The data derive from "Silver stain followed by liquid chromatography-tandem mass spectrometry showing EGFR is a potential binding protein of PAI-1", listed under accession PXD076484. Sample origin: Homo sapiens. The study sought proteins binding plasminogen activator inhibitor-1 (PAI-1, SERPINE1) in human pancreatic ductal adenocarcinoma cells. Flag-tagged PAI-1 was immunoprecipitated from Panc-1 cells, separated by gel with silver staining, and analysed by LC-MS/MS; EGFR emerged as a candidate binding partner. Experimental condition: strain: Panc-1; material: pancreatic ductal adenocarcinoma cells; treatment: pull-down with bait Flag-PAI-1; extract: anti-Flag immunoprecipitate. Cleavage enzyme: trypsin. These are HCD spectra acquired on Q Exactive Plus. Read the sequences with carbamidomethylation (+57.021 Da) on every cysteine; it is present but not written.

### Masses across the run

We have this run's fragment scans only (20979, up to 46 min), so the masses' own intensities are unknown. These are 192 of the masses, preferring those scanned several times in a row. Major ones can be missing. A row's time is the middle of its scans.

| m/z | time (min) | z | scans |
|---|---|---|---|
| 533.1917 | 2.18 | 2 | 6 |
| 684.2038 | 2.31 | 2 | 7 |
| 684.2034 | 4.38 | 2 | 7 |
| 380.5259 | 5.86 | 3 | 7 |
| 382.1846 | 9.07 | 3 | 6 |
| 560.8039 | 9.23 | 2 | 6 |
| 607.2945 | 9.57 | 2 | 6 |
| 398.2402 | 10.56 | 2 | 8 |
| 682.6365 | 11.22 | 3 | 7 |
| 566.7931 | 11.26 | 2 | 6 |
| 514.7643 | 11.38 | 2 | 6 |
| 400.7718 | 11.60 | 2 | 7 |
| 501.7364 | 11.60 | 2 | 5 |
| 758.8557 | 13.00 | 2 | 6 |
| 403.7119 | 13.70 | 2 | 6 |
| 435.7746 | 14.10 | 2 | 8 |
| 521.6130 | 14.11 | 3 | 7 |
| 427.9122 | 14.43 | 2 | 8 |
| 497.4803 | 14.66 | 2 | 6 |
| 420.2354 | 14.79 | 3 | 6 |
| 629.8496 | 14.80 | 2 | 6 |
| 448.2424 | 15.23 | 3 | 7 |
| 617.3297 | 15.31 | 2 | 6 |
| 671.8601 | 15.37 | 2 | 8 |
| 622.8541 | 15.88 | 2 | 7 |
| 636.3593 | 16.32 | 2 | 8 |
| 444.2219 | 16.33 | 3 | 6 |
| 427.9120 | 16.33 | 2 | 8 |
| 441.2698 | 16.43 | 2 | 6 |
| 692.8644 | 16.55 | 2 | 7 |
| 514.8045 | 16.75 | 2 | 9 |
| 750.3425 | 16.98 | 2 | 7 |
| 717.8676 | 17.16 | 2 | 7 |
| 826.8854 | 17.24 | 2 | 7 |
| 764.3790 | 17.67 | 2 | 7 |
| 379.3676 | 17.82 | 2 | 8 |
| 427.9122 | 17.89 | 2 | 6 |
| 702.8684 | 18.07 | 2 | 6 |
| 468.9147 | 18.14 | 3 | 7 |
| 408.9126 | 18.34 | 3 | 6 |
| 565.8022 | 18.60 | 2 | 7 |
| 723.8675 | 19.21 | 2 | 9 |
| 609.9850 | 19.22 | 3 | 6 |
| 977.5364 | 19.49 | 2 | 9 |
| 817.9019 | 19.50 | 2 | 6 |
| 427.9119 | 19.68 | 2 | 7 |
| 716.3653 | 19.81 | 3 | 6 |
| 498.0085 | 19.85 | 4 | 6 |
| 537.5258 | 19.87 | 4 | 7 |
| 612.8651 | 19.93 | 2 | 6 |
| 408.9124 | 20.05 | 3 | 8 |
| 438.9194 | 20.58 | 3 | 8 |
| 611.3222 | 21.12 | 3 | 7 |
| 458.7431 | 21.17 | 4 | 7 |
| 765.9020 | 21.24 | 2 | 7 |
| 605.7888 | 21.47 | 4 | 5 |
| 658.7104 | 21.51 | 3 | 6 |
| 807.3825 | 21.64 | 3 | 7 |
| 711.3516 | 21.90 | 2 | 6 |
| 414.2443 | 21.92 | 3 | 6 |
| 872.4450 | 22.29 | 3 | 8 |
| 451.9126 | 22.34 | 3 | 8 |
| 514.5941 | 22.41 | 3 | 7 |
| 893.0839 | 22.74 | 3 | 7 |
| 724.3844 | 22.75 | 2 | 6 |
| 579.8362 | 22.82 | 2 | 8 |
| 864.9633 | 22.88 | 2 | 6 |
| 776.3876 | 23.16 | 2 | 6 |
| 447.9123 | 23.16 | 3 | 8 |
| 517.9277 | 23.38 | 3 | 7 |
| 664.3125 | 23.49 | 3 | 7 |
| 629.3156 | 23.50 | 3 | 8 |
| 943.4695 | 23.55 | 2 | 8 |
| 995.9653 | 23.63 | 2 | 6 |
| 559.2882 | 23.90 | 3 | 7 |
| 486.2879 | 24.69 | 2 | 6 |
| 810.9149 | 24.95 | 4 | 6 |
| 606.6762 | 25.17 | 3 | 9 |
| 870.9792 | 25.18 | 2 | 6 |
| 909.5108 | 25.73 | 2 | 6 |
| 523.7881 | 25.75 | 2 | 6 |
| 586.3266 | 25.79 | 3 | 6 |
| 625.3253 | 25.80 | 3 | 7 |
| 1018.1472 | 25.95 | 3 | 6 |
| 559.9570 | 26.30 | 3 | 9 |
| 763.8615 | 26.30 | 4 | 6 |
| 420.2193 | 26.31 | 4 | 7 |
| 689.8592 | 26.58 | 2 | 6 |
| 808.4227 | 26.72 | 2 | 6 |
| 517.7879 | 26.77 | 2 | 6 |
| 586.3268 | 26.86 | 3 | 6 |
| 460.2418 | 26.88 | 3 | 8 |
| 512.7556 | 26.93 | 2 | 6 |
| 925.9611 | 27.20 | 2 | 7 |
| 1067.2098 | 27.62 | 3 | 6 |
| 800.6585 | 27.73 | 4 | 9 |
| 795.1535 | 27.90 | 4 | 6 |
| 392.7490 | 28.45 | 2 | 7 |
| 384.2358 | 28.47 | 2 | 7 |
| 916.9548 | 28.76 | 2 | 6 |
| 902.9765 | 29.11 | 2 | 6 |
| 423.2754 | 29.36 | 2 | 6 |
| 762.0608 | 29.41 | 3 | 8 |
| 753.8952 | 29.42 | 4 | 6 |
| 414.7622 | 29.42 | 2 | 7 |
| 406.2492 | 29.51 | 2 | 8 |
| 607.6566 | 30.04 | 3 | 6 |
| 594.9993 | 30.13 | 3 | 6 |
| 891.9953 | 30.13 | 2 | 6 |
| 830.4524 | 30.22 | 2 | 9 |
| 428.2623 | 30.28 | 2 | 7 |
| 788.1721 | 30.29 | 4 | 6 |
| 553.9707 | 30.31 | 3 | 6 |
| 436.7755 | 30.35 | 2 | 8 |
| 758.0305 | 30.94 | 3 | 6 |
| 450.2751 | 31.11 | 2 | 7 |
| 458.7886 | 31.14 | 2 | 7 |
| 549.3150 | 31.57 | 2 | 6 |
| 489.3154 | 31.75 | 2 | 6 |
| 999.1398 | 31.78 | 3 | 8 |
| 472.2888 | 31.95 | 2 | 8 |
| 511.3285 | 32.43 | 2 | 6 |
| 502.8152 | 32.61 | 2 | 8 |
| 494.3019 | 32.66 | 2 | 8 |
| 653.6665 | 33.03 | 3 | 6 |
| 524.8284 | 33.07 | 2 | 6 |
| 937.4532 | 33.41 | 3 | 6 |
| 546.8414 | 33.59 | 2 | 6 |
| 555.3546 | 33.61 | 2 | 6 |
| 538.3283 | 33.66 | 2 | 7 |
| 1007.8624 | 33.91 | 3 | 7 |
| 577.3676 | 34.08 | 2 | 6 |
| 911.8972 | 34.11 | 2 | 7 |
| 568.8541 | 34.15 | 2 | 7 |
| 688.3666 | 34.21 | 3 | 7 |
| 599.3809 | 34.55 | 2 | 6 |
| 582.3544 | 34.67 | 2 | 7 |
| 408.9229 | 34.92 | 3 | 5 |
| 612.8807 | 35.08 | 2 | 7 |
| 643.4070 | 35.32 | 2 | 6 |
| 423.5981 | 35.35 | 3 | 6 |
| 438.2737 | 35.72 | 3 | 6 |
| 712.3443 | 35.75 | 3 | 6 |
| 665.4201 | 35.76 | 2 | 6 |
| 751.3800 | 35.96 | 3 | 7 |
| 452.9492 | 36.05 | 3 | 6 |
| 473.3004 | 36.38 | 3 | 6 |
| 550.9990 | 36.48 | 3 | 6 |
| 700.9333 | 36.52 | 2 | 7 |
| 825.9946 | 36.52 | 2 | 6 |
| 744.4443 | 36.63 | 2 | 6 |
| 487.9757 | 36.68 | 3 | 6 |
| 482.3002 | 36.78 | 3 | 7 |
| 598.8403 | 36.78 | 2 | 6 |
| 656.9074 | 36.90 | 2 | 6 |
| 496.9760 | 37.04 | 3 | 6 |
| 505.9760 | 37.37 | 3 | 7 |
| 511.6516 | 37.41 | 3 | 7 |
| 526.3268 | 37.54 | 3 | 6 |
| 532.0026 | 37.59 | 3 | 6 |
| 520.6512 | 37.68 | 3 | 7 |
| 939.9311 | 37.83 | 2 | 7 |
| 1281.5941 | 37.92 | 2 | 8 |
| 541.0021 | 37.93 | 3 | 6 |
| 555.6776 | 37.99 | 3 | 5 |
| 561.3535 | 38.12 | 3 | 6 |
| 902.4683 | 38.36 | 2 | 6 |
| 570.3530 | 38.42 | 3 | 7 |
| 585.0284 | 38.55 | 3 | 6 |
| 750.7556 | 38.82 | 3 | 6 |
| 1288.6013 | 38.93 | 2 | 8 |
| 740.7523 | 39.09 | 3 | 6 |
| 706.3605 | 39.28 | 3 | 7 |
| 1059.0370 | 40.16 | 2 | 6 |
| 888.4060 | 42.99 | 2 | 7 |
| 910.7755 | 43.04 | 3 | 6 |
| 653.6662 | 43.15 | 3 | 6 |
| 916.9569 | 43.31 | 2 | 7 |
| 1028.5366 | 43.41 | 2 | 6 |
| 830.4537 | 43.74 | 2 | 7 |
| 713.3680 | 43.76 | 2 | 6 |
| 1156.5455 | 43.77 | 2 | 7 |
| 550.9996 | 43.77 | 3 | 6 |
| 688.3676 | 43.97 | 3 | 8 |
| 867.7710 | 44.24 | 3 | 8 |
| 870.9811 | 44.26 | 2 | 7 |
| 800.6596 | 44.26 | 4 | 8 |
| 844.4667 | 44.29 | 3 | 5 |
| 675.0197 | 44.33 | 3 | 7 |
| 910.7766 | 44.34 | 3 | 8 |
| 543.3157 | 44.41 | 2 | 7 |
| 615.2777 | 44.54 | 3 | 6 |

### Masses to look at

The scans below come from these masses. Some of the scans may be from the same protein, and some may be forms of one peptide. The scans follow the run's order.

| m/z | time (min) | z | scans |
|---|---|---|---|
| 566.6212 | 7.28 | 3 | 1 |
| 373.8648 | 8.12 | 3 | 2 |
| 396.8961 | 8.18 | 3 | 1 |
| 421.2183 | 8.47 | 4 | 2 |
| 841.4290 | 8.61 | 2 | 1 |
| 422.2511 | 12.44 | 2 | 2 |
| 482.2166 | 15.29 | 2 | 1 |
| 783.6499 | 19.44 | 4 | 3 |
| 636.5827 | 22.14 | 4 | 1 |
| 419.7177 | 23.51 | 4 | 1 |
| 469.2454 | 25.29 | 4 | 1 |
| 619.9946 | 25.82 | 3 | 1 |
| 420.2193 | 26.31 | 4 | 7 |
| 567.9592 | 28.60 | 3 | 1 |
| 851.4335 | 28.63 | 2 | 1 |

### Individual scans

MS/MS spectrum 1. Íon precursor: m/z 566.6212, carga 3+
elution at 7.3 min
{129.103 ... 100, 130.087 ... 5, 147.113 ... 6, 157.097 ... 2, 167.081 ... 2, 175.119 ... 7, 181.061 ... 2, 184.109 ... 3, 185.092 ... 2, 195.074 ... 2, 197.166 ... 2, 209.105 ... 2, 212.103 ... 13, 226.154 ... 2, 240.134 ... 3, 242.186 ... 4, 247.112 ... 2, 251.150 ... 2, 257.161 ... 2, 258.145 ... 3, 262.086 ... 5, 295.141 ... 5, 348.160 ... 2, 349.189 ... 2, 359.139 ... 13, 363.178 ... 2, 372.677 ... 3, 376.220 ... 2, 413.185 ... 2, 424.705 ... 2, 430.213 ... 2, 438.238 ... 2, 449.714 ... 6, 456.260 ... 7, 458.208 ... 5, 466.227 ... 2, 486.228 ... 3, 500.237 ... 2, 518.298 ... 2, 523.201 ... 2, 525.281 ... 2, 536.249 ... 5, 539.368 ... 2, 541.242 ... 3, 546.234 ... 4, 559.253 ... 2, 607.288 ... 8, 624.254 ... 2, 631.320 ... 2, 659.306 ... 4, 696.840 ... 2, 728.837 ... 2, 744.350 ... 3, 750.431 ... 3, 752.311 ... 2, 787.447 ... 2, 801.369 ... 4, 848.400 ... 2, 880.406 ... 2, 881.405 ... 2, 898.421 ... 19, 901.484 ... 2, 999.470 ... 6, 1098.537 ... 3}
Assignment: LKPNM[Oxidation]VTPGHACTQK (prob. 99%)
Protein: Fructose-bisphosphate aldolase A (ALDOA, P04075)
Marked peaks: 129.103: y1-H2O, 130.087: y1-NH3, 147.113: y1, 242.186: b2, 257.161: y2-H2O, 258.145: y2-NH3, 295.141: y5-H2O 2+, 348.160: internal M[Oxidation]VT, 359.139: internal PNM[Oxidation], 363.178: internal PGHA, 372.677: y6 2+, 376.220: y3, 449.714: y8 2+, 458.208: internal PNM[Oxidation]V, 486.228: y13 3+, 500.237: y9 2+, 536.249: y4, 559.253: internal PNM[Oxidation]VT, 607.288: y5, 624.254: internal PGHACT, 696.840: y13-CH4SO 2+, 728.837: y13 2+, 744.350: y6, 801.369: y7, 880.406: y8-H2O, 881.405: y8-H2O iso1, 898.421: y8, 999.470: y9, 1098.537: y10

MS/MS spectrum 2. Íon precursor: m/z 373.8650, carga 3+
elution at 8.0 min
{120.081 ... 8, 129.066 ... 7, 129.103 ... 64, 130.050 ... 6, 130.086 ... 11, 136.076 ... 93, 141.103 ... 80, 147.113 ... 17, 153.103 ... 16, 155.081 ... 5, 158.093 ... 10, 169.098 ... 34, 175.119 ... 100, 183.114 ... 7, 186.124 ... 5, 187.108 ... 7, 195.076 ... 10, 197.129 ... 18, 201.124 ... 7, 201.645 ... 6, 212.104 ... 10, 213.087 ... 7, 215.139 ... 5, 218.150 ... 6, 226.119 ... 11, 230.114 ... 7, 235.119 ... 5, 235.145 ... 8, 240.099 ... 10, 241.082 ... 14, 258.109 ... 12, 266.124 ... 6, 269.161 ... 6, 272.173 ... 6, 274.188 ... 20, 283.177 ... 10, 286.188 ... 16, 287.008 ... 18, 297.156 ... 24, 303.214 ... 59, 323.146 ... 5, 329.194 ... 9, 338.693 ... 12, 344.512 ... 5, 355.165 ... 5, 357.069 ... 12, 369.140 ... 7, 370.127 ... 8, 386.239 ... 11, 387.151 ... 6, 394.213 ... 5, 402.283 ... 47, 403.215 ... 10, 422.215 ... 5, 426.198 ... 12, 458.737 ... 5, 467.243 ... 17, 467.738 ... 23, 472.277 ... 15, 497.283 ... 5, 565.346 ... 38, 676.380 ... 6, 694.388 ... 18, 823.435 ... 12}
Assignment: [Delta:H(2)C(2)]-AAQEEYVKR (prob. 85%)
Protein: Fructose-bisphosphate aldolase A (ALDOA, P04075)
Marked peaks: 136.076: imm. Y, 141.103: a2, 158.093: y1-NH3, 169.098: b2, 175.119: y1, 201.645: y3 2+, 230.114: internal QE-CO, 240.099: internal QE-H2O, 258.109: internal QE, 269.161: a3, 283.177: y4 2+, 286.188: y2-NH3, 297.156: b3, 303.214: y2, 338.693: y5-H2O 2+, 369.140: internal QEE-H2O, 387.151: internal QEE, 402.283: y3, 403.215: y6-H2O 2+, 426.198: b4, 467.243: y7-H2O 2+, 467.738: y7-NH3 2+, 565.346: y4, 676.380: y5-H2O, 694.388: y5, 823.435: y6

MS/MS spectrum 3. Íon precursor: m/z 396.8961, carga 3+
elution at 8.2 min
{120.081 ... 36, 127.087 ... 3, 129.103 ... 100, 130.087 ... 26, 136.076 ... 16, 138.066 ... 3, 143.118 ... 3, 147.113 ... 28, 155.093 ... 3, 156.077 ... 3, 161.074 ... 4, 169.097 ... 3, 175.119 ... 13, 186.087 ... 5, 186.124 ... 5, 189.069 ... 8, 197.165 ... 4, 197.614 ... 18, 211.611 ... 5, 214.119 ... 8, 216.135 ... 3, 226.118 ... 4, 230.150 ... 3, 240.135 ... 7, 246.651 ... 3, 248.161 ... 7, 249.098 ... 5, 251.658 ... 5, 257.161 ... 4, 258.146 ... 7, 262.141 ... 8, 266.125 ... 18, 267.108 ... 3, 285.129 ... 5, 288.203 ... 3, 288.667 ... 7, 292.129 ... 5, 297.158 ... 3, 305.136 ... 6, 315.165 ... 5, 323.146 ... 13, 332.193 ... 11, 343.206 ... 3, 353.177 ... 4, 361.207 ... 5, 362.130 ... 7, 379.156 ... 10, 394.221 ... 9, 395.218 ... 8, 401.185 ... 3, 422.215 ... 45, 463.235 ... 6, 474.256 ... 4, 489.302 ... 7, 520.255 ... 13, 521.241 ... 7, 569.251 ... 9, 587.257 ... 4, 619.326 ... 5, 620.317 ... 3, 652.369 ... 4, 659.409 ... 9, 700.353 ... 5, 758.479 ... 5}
Assignment: KLGTHYQITK (prob. 99%)
Protein: Protein O-glucosyltransferase 1 (POGLUT1, Q8NBL1)
Marked peaks: 129.103: y1-H2O, 130.087: y1-NH3, 136.076: imm. Y, 147.113: y1, 230.150: y2-H2O, 248.161: y2, 395.218: y6 2+, 474.256: y8 2+, 489.302: y4, 652.369: y5

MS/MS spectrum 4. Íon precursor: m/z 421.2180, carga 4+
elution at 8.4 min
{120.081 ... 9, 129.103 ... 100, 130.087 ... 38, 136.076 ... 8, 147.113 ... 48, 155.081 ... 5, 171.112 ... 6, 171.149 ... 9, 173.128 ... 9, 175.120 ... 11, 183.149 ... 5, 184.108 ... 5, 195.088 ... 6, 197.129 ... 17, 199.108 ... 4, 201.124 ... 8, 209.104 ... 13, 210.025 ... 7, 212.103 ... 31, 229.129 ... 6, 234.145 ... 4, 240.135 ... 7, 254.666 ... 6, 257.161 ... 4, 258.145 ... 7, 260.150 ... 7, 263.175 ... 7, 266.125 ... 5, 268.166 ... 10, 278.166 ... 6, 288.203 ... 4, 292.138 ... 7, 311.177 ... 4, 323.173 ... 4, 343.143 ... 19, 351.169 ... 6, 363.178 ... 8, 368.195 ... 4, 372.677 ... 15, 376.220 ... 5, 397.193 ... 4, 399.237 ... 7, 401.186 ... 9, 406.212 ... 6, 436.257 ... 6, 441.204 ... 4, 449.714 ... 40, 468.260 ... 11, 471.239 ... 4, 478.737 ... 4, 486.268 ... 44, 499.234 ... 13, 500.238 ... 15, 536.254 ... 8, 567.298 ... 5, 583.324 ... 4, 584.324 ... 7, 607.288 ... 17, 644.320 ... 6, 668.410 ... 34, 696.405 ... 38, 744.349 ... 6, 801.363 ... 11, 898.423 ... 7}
Against scan 1, the neutral mass is about 16.00 Da lighter. Recurring here: that scan's y4, y5, y6, y6 2+, y7, y8, y8 2+ and y9 2+.
Assignment: LKPNMVTPGHACTQK (prob. 99%)
Protein: Fructose-bisphosphate aldolase A (ALDOA, P04075)
Marked peaks: 129.103: y1-H2O, 130.087: y1-NH3, 147.113: y1, 257.161: y2-H2O, 258.145: y2-NH3, 266.125: internal GHA, 343.143: internal PNM, 363.178: internal PGHA, 372.677: y6 2+, 376.220: y3, 401.186: y7 2+, 436.257: b4-NH3, 441.204: y8-NH3 2+, 449.714: y8 2+, 471.239: internal KPNM, 500.238: y9 2+, 536.254: y4, 567.298: b5-NH3, 584.324: b5, 607.288: y5, 744.349: y6, 801.363: y7, 898.423: y8

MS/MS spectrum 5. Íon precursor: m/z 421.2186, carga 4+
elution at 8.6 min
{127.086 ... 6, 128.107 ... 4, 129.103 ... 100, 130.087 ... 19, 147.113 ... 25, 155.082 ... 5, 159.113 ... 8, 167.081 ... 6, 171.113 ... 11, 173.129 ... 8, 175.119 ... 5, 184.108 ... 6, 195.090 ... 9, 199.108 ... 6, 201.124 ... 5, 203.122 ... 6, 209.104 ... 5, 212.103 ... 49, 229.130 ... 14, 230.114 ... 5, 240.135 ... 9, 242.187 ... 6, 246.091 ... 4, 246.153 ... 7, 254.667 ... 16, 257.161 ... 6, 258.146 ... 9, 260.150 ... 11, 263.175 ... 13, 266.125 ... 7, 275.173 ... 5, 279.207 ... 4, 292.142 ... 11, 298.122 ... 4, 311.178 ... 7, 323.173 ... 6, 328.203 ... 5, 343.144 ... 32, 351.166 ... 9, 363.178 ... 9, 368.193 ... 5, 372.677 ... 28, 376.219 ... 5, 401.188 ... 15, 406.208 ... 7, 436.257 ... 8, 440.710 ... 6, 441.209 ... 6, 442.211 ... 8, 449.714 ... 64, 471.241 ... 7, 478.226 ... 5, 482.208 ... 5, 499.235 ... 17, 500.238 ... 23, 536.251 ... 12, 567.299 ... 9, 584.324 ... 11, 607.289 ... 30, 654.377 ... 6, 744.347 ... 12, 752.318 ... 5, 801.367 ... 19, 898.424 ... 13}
The same precursor as scan 4 and at about the same time. The peaks in common include that scan's y5, y6, y6 2+, y7, y7 2+, y8, y8 2+ and y9 2+.
Assignment: LKPNMVTPGHACTQK (prob. 99%)
Protein: Fructose-bisphosphate aldolase A (ALDOA, P04075)
Marked peaks: 129.103: y1-H2O, 130.087: y1-NH3, 147.113: y1, 242.187: b2, 257.161: y2-H2O, 258.146: y2-NH3, 266.125: internal GHA, 275.173: y2, 292.142: internal PGH, 343.144: internal PNM, 363.178: internal PGHA, 372.677: y6 2+, 376.219: y3, 401.188: y7 2+, 436.257: b4-NH3, 440.710: y8-H2O 2+, 441.209: y8-H2O 2+ iso1, 442.211: internal PNMV, 449.714: y8 2+, 471.241: internal KPNM, 500.238: y9 2+, 536.251: y4, 567.299: b5-NH3, 584.324: b5, 607.289: y5, 744.347: y6, 801.367: y7, 898.424: y8

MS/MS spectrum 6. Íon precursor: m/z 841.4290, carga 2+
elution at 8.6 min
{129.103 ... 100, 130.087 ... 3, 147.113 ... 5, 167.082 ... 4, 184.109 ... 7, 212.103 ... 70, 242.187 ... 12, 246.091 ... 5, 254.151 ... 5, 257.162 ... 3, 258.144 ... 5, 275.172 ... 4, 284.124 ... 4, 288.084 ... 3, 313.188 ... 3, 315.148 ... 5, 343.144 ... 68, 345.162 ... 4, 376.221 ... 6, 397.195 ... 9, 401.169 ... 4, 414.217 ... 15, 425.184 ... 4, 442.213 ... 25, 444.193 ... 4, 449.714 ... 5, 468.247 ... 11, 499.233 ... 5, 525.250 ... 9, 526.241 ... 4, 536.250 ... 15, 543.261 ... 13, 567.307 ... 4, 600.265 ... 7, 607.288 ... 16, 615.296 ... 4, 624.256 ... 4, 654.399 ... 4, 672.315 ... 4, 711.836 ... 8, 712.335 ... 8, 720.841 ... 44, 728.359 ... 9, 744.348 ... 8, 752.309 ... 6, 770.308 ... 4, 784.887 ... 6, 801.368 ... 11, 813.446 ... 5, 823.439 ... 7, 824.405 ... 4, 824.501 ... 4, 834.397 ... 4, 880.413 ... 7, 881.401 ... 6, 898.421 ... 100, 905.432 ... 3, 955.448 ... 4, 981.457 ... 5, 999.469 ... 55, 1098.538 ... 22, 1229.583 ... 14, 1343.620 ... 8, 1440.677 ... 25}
The same neutral mass as scan 4, at another charge and at about the same time. Shared peaks include scan 4's y1, y3, y4, y5, y6, y7, y8 and y8 2+.
Assignment: LKPNMVTPGHACTQK (prob. 99%)
Protein: Fructose-bisphosphate aldolase A (ALDOA, P04075)
Marked peaks: 129.103: y1-H2O, 130.087: y1-NH3, 147.113: y1, 184.109: internal PN-CO, 212.103: internal PN, 242.187: b2, 246.091: internal NM, 257.162: y2-H2O, 258.144: y2-NH3, 275.172: y2, 343.144: internal PNM, 345.162: internal NMV, 376.221: y3, 442.213: internal PNMV, 449.714: y8 2+, 536.250: y4, 543.261: internal PNMVT, 607.288: y5, 615.296: y11 2+, 624.256: internal PGHACT, 672.315: y12 2+, 711.836: y13-H2O 2+, 712.335: y13-NH3 2+, 720.841: y13 2+, 744.348: y6, 784.887: y14 2+, 801.368: y7, 880.413: y8-H2O, 881.401: y8-NH3, 898.421: y8, 981.457: y9-H2O, 999.469: y9, 1098.538: y10, 1229.583: y11, 1343.620: y12, 1440.677: y13

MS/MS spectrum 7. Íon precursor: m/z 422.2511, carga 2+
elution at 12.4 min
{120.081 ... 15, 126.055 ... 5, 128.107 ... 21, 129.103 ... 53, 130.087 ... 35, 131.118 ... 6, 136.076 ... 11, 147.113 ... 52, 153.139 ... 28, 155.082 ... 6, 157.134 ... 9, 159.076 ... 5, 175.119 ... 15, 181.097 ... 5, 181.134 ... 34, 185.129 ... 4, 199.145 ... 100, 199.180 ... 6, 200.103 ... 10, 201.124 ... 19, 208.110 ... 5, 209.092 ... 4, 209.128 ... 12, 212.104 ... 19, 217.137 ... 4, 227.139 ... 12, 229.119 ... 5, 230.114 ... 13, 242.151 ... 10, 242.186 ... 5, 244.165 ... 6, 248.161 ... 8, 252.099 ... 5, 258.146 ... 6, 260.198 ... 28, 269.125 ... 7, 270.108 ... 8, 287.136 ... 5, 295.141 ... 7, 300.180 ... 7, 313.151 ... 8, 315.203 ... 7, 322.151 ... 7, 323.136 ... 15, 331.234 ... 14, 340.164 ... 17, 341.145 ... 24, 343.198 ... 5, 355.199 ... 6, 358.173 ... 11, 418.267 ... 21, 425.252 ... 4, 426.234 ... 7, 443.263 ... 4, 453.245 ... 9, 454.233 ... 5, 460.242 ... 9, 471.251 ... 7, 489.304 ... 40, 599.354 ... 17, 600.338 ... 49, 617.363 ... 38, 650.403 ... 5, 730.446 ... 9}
Assignment: [Acetyl]-ALQASALK (prob. 85%)
Protein: Fructose-bisphosphate aldolase A (ALDOA, P04075)
Marked peaks: 129.103: y1-H2O, 130.087: y1-NH3, 147.113: y1, 157.134: internal AL-CO, 159.076: internal AS, 185.129: internal AL, 199.145: a2, 200.103: internal QA, 201.124: y4-NH3 2+, 209.128: b2-H2O, 212.104: internal ASA-H2O, 227.139: b2, 230.114: internal ASA, 242.151: internal LQ, 242.186: y2-H2O, 260.198: y2, 269.125: internal QAS-H2O, 287.136: internal QAS, 300.180: y6-H2O 2+, 331.234: y3, 343.198: internal ASAL, 355.199: b3, 358.173: internal QASA, 418.267: y4, 426.234: b4, 489.304: y5, 599.354: y6-H2O, 600.338: y6-NH3, 617.363: y6, 730.446: y7

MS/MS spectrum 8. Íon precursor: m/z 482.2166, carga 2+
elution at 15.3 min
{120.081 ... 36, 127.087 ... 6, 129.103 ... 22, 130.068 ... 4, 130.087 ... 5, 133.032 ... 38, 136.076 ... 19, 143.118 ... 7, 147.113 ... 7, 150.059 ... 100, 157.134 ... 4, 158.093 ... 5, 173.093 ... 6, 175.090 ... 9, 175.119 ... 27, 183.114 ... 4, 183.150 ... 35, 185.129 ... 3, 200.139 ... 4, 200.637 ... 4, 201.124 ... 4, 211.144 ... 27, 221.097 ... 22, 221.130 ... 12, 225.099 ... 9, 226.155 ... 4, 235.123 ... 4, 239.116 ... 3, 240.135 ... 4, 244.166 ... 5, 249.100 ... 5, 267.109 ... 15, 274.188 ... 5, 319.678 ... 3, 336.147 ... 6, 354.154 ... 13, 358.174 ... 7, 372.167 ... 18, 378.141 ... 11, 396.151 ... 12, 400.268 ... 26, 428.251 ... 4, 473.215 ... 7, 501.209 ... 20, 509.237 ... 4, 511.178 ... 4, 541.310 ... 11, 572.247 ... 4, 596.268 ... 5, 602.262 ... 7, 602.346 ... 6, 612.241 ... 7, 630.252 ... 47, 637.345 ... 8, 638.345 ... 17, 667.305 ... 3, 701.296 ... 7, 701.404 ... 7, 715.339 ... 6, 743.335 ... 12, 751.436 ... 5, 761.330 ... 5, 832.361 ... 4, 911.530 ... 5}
Assignment: FSHEEIAM (prob. 98%)
Protein: Fructose-bisphosphate aldolase A (ALDOA, P04075)
Marked peaks: 120.081: imm. F, 150.059: y1, 221.097: y2, 354.154: b3-H2O, 372.167: b3, 378.141: internal HEE-H2O, 396.151: internal HEE, 473.215: precursor-H2O 2+, 501.209: b4, 509.237: internal HEEI, 602.262: a5, 612.241: b5-H2O, 630.252: b5, 715.339: a6, 743.335: b6

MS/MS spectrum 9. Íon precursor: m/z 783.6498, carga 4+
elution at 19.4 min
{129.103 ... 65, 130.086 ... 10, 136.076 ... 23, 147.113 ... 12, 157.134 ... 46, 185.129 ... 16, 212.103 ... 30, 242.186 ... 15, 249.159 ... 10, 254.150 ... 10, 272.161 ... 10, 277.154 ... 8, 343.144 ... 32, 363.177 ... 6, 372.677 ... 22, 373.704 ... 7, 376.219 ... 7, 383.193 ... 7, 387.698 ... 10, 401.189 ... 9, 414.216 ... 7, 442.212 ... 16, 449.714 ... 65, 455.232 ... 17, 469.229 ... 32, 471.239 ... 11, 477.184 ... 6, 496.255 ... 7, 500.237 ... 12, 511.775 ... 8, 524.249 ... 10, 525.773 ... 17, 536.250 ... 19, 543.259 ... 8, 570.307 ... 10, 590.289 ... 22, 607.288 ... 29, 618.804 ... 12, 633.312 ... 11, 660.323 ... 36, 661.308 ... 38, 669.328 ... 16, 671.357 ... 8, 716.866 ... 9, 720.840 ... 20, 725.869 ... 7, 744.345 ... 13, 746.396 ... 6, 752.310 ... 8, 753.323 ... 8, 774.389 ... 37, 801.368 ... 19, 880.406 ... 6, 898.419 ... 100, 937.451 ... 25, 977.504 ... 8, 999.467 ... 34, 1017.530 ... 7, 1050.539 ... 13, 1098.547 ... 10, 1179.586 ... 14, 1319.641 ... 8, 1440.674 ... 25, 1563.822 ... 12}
Relative to scan 5, this peptide measures about 1449.72 Da heavier. Shared peaks include scan 5's y5, y6, y6 2+, y7, y7 2+, y8, y8 2+ and y9 2+.
Assignment: ALSDHHIYLEGTLLKPNMVTPGHACTQK (prob. 99%)
Protein: Fructose-bisphosphate aldolase A (ALDOA, P04075)
Marked peaks: 129.103: y1-H2O, 130.086: y1-NH3, 136.076: imm. Y, 147.113: y1, 157.134: a2, 185.129: b2, 212.103: internal PN, 242.186: internal LK, 249.159: internal IY-CO, 254.150: b3-H2O, 272.161: b3, 277.154: internal IY, 343.144: internal PNM, 363.177: internal PGHA, 372.677: y6 2+, 376.219: y3, 387.698: b7 2+, 401.189: y7 2+, 414.216: internal HIY, 442.212: internal PNMV, 449.714: y8 2+, 469.229: b8 2+, 471.239: internal KPNM, 477.184: internal SDHH, 496.255: a5, 500.237: y9 2+, 524.249: b5, 525.773: b9 2+, 536.250: y4, 543.259: internal PNMVT, 590.289: b10 2+, 607.288: y5, 618.804: b11 2+, 633.312: a6, 660.323: b12-H2O 2+, 661.308: b6, 669.328: b12 2+, 716.866: b13-H2O 2+, 720.840: y13 2+, 725.869: b13 2+, 744.345: y6, 746.396: a7, 774.389: b7, 801.368: y7, 880.406: y8-H2O, 898.419: y8, 937.451: b8, 999.467: y9, 1017.530: b18 2+, 1050.539: b9, 1179.586: b10, 1319.641: b12-H2O, 1440.674: y13, 1563.822: b14

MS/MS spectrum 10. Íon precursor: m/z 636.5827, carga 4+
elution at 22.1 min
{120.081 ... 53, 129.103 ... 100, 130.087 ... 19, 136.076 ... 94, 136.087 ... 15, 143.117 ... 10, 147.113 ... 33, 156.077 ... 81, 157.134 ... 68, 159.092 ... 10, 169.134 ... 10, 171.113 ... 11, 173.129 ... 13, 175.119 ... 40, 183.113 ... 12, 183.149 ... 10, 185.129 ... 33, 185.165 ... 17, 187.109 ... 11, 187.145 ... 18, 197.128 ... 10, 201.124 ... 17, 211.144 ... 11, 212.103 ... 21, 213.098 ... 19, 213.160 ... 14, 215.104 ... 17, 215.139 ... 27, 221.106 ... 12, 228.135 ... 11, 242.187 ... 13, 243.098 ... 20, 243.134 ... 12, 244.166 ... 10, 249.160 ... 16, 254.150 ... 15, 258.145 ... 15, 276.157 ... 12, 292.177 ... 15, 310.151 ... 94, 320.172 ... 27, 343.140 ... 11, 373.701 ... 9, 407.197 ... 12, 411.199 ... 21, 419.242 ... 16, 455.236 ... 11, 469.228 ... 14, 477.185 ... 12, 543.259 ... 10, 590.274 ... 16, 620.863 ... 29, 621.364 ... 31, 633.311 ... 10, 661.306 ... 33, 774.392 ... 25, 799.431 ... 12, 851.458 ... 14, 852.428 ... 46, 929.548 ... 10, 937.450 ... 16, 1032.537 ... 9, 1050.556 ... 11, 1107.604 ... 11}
Relative to scan 9, this peptide measures about 588.27 Da lighter. The peaks in common include that scan's b2, b6, b7, b8 and b8 2+. Shifted by that mass: scan 9's y6 to 156.077 (y1 here), y7 to 213.098 (y2 here), y8 to 310.151 (y3 here), y9 to 411.199 (y4 here).
Assignment: ALSDHHIYLEGTLLKPNMVTPGH (prob. 90%)
Protein: Fructose-bisphosphate aldolase A (ALDOA, P04075)
Marked peaks: 136.076: imm. Y, 156.077: y1, 157.134: a2, 185.129: b2, 213.098: y2, 221.106: b6 3+, 244.166: a3, 254.150: b3-H2O, 310.151: y3, 411.199: y4, 469.228: b8 2+, 477.185: internal SDHH, 543.259: internal PNMVT, 633.311: a6, 661.306: b6, 774.392: b7, 937.450: b8, 1032.537: b9-H2O

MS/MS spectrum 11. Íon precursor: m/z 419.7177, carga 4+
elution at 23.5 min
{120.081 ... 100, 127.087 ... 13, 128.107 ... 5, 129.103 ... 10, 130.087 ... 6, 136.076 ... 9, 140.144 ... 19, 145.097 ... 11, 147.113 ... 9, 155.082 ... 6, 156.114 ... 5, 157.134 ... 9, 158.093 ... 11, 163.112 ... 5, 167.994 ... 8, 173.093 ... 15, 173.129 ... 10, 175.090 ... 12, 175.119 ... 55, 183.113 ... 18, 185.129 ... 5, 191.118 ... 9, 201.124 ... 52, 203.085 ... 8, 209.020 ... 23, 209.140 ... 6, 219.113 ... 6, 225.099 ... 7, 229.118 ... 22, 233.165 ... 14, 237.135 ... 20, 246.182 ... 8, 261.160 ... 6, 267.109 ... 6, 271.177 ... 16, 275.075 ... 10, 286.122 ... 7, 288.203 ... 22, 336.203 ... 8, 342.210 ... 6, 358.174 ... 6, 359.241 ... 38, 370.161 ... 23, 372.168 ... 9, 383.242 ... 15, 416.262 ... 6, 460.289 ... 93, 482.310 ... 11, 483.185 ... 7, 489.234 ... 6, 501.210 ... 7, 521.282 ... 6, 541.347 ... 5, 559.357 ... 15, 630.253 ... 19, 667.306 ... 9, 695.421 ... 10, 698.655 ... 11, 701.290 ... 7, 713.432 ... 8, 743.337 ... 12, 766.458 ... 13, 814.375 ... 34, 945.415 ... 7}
Compared with scan 8, this peptide measures about 712.42 Da heavier. The peaks in common include that scan's b3, b4, b5 and b6.
Assignment: FSHEEIAMATVTALR (prob. 99%)
Protein: Fructose-bisphosphate aldolase A (ALDOA, P04075)
Marked peaks: 120.081: imm. F, 145.097: internal AT-CO, 155.082: internal AT-H2O, 157.134: internal IA-CO, 158.093: y1-NH3, 173.093: internal AT, 173.129: internal TV-CO, 175.090: internal AM-CO, 175.119: y1, 183.113: internal TV-H2O, 185.129: internal IA, 201.124: internal TV, 203.085: internal AM, 225.099: internal SH, 267.109: internal HE, 271.177: y2-NH3, 288.203: y2, 342.210: y3-NH3, 359.241: y3, 372.168: b3, 460.289: y4, 483.185: internal SHEE, 501.210: b4, 541.347: y5-H2O, 559.357: y5, 630.253: b5, 713.432: y7-H2O, 743.337: b6, 814.375: b7, 945.415: b8
Likely interfering peptide: LDLFANVVHVK (3+), giving 147.113: y1, 229.118: b2, 246.182: y2, 383.242: y3, 482.310: y4, 695.421: y6, 766.458: y7

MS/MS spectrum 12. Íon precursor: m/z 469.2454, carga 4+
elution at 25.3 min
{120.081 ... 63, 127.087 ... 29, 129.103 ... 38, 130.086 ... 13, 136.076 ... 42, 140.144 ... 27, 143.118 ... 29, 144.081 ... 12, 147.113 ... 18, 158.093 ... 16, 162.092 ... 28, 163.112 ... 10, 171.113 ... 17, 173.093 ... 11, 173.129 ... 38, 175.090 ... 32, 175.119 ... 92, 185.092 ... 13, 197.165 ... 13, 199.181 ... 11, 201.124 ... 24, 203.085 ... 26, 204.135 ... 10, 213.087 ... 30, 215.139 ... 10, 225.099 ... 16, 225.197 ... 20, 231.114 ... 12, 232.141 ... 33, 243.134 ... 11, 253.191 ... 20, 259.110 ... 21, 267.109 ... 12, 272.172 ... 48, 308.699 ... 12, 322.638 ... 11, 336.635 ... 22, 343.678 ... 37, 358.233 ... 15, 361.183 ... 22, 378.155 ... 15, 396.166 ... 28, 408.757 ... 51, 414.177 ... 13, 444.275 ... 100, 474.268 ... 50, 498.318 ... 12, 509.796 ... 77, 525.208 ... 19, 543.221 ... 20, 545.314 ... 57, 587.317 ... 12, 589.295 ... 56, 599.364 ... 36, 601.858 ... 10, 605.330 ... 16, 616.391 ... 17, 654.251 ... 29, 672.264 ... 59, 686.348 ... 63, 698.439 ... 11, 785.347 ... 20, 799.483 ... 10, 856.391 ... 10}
Assignment: [Acetyl]-FSHEEIAMATVTALRR (prob. 80%)
Protein: Fructose-bisphosphate aldolase A (ALDOA, P04075), if the peptide is right
Marked peaks: 120.081: imm. F, 158.093: y1-NH3, 162.092: a1, 173.093: internal AT, 173.129: internal TV-CO, 175.090: internal AM-CO, 175.119: y1, 201.124: internal TV, 203.085: internal AM, 215.139: internal EI-CO, 225.099: internal SH, 243.134: internal EI, 259.110: b2-H2O, 267.109: internal HE, 308.699: y5 2+, 336.635: b5 2+, 358.233: y6 2+, 396.166: b3-H2O, 408.757: y7 2+, 414.177: b3, 444.275: y8 2+, 498.318: y4-NH3, 509.796: y9 2+, 525.208: b4-H2O, 543.221: b4, 545.314: y10 2+, 599.364: y5-NH3, 601.858: y11 2+, 616.391: y5, 654.251: b5-H2O, 672.264: b5, 698.439: y6-NH3, 785.347: b6, 799.483: y7-NH3, 856.391: b7

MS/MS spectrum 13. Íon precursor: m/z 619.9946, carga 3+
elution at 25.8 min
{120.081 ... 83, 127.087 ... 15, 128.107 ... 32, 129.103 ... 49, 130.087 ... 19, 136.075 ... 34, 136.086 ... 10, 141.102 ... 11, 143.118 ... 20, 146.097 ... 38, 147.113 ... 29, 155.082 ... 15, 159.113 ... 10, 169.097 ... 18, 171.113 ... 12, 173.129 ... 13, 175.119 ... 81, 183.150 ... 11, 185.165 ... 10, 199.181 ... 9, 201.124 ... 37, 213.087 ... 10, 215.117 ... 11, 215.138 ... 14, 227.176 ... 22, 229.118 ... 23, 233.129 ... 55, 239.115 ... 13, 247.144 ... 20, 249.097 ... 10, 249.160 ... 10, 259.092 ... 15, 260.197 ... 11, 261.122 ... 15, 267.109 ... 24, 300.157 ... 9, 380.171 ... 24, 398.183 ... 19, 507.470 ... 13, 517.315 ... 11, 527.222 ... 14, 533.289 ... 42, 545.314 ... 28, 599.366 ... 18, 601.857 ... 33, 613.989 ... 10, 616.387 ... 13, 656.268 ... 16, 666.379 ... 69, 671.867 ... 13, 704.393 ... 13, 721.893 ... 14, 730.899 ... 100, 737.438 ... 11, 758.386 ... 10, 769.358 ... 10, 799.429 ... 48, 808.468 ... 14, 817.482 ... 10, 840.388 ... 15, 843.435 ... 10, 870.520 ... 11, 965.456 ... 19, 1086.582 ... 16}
Assignment: [Delta:H(2)C(2)]-FSHEEIAMATVTALRR (prob. 80%)
Protein: Fructose-bisphosphate aldolase A (ALDOA, P04075), if the peptide is right
Marked peaks: 120.081: imm. F, 146.097: a1, 173.129: internal TV-CO, 175.119: y1, 201.124: internal TV, 233.129: a2, 239.115: internal HE-CO, 249.097: internal HE-H2O, 259.092: internal EE, 261.122: b2, 267.109: internal HE, 380.171: b3-H2O, 398.183: b3, 527.222: b4, 533.289: y14 3+, 545.314: y10 2+, 599.366: y5-NH3, 601.857: y11 2+, 613.989: precursor-H2O 3+, 616.387: y5, 656.268: b5, 666.379: y12 2+, 721.893: y13-H2O 2+, 730.899: y13 2+, 769.358: b6, 799.429: y14 2+, 840.388: b7, 870.520: y8-NH3

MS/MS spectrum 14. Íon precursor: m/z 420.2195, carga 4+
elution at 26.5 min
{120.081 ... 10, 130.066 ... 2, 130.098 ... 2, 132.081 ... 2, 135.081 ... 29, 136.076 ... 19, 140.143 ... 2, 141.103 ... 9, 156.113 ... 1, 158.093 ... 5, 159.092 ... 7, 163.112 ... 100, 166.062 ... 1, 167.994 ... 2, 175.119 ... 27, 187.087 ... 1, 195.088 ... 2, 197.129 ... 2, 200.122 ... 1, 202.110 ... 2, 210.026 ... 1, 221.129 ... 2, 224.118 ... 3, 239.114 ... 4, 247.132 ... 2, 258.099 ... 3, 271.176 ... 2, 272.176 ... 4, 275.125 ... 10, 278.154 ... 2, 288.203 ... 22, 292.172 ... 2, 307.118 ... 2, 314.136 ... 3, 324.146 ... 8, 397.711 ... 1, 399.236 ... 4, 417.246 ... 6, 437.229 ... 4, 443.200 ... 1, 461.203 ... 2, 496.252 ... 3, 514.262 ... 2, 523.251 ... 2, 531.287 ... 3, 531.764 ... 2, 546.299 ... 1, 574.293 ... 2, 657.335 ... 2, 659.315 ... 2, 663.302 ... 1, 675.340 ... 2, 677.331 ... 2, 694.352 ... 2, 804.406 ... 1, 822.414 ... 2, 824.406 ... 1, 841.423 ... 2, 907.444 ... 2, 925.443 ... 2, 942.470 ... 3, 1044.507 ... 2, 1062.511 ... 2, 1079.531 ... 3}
Assignment: not identified

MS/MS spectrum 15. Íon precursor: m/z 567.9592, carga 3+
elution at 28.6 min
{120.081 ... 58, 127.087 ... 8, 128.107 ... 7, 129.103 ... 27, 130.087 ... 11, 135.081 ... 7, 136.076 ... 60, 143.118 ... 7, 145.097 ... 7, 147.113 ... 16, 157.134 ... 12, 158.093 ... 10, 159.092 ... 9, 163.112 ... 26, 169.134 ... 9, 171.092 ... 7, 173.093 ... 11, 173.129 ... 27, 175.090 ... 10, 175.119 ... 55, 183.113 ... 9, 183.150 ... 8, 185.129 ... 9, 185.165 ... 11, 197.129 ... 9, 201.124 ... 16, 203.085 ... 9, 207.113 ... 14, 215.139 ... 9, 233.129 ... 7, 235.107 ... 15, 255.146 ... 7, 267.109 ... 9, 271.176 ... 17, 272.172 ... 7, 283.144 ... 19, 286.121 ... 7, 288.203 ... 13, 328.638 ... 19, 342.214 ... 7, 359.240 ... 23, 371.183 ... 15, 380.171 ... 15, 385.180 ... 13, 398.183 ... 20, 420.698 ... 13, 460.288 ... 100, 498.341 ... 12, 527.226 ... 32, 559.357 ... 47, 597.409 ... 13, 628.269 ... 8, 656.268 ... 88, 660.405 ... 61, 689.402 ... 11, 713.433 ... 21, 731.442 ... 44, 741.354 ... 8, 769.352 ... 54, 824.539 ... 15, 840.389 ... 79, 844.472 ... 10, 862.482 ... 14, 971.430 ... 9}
Relative to scan 11, this peptide measures about 26.01 Da heavier. The peaks in common include scan 11's y1, y2, y3, y4 and y5. Shifted by that mass: scan 11's b3 to 398.183, b4 to 527.226, b5 to 656.268, b6 to 769.352, b7 to 840.389.
Assignment: [Delta:H(2)C(2)]-FSHEEIAMATVTALR (prob. 80%)
Protein: Fructose-bisphosphate aldolase A (ALDOA, P04075), if the peptide is right
Marked peaks: 120.081: imm. F, 145.097: internal AT-CO, 157.134: internal IA-CO, 158.093: y1-NH3, 173.093: internal AT, 173.129: internal TV-CO, 175.090: internal AM-CO, 175.119: y1, 183.113: internal TV-H2O, 185.129: internal IA, 201.124: internal TV, 203.085: internal AM, 233.129: a2, 267.109: internal HE, 271.176: y2-NH3, 288.203: y2, 328.638: b5 2+, 342.214: y3-NH3, 359.240: y3, 380.171: b3-H2O, 385.180: b6 2+, 398.183: b3, 420.698: b7 2+, 460.288: y4, 527.226: b4, 559.357: y5, 628.269: a5, 656.268: b5, 660.405: y6, 713.433: y7-H2O, 731.442: y7, 741.354: a6, 769.352: b6, 840.389: b7, 844.472: y8-H2O, 862.482: y8, 971.430: b8

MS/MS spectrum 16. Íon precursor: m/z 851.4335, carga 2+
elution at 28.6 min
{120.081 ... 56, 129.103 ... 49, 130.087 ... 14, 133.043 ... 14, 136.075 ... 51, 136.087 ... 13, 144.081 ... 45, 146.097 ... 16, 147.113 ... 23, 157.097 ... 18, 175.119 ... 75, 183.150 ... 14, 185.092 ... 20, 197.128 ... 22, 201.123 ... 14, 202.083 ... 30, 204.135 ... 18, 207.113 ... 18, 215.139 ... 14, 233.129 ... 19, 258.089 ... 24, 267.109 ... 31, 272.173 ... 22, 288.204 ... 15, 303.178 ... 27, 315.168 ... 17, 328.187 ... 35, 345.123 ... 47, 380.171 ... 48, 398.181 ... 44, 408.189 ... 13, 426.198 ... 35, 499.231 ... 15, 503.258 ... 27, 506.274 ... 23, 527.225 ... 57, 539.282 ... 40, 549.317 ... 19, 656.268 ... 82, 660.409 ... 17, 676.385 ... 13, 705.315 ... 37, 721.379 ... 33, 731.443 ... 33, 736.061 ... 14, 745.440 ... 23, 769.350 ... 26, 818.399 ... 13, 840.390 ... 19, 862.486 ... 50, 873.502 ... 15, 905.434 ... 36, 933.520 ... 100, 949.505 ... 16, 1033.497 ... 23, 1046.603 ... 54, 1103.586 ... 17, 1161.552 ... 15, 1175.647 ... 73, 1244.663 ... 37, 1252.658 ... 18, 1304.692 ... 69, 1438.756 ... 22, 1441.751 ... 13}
Relative to scan 11, this peptide measures about 26.01 Da heavier. Shared peaks include that scan's y1 and y2. Moved by the same mass: scan 11's b3 to 398.181, b4 to 527.225, b5 to 656.268, b6 to 769.350, b7 to 840.390.
Assignment: [Delta:H(2)C(2)]-FSHEEIAMATVTALR (prob. 85%)
Protein: Fructose-bisphosphate aldolase A (ALDOA, P04075)
Marked peaks: 120.081: imm. F, 146.097: a1, 175.119: y1, 201.123: internal TV, 233.129: a2, 267.109: internal HE, 288.204: y2, 380.171: b3-H2O, 398.181: b3, 499.231: a4, 527.225: b4, 656.268: b5, 660.409: y6, 721.379: y13 2+, 731.443: y7, 769.350: b6, 840.390: b7, 862.486: y8, 933.520: y9, 1046.603: y10, 1175.647: y11, 1304.692: y12, 1441.751: y13

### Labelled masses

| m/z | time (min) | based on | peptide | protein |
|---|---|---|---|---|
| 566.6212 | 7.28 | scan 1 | LKPNM[Oxidation]VTPGHACTQK | ALDOA |
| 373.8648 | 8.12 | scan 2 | [Delta:H(2)C(2)]-AAQEEYVKR | ALDOA |
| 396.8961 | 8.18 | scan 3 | KLGTHYQITK | POGLUT1 |
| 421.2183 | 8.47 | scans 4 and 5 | LKPNMVTPGHACTQK | ALDOA |
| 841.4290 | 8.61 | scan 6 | LKPNMVTPGHACTQK | ALDOA |
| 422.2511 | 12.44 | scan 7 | [Acetyl]-ALQASALK | ALDOA |
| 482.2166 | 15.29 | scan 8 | FSHEEIAM | ALDOA |
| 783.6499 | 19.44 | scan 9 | ALSDHHIYLEGTLLKPNMVTPGHACTQK | ALDOA |
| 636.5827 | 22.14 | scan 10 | ALSDHHIYLEGTLLKPNMVTPGH | ALDOA |
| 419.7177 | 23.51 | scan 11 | FSHEEIAMATVTALR | ALDOA |
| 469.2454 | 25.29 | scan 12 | [Acetyl]-FSHEEIAMATVTALRR (uncertain) | ALDOA, if the peptide is right |
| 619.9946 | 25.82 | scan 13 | [Delta:H(2)C(2)]-FSHEEIAMATVTALRR (uncertain) | ALDOA, if the peptide is right |
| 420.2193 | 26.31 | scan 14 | no label | - |
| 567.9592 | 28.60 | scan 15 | [Delta:H(2)C(2)]-FSHEEIAMATVTALR (uncertain) | ALDOA, if the peptide is right |
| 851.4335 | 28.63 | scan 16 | [Delta:H(2)C(2)]-FSHEEIAMATVTALR | ALDOA |

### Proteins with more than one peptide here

- Scans 1, 2, 4, 5, 6, 7, 8, 9, 10, 11 and 16: 7 peptides of Fructose-bisphosphate aldolase A (ALDOA, P04075). These scans cover residues 216-258, 305-312 and 323-331 of its 364 residues. Scans 12, 13 and 15 may belong here too.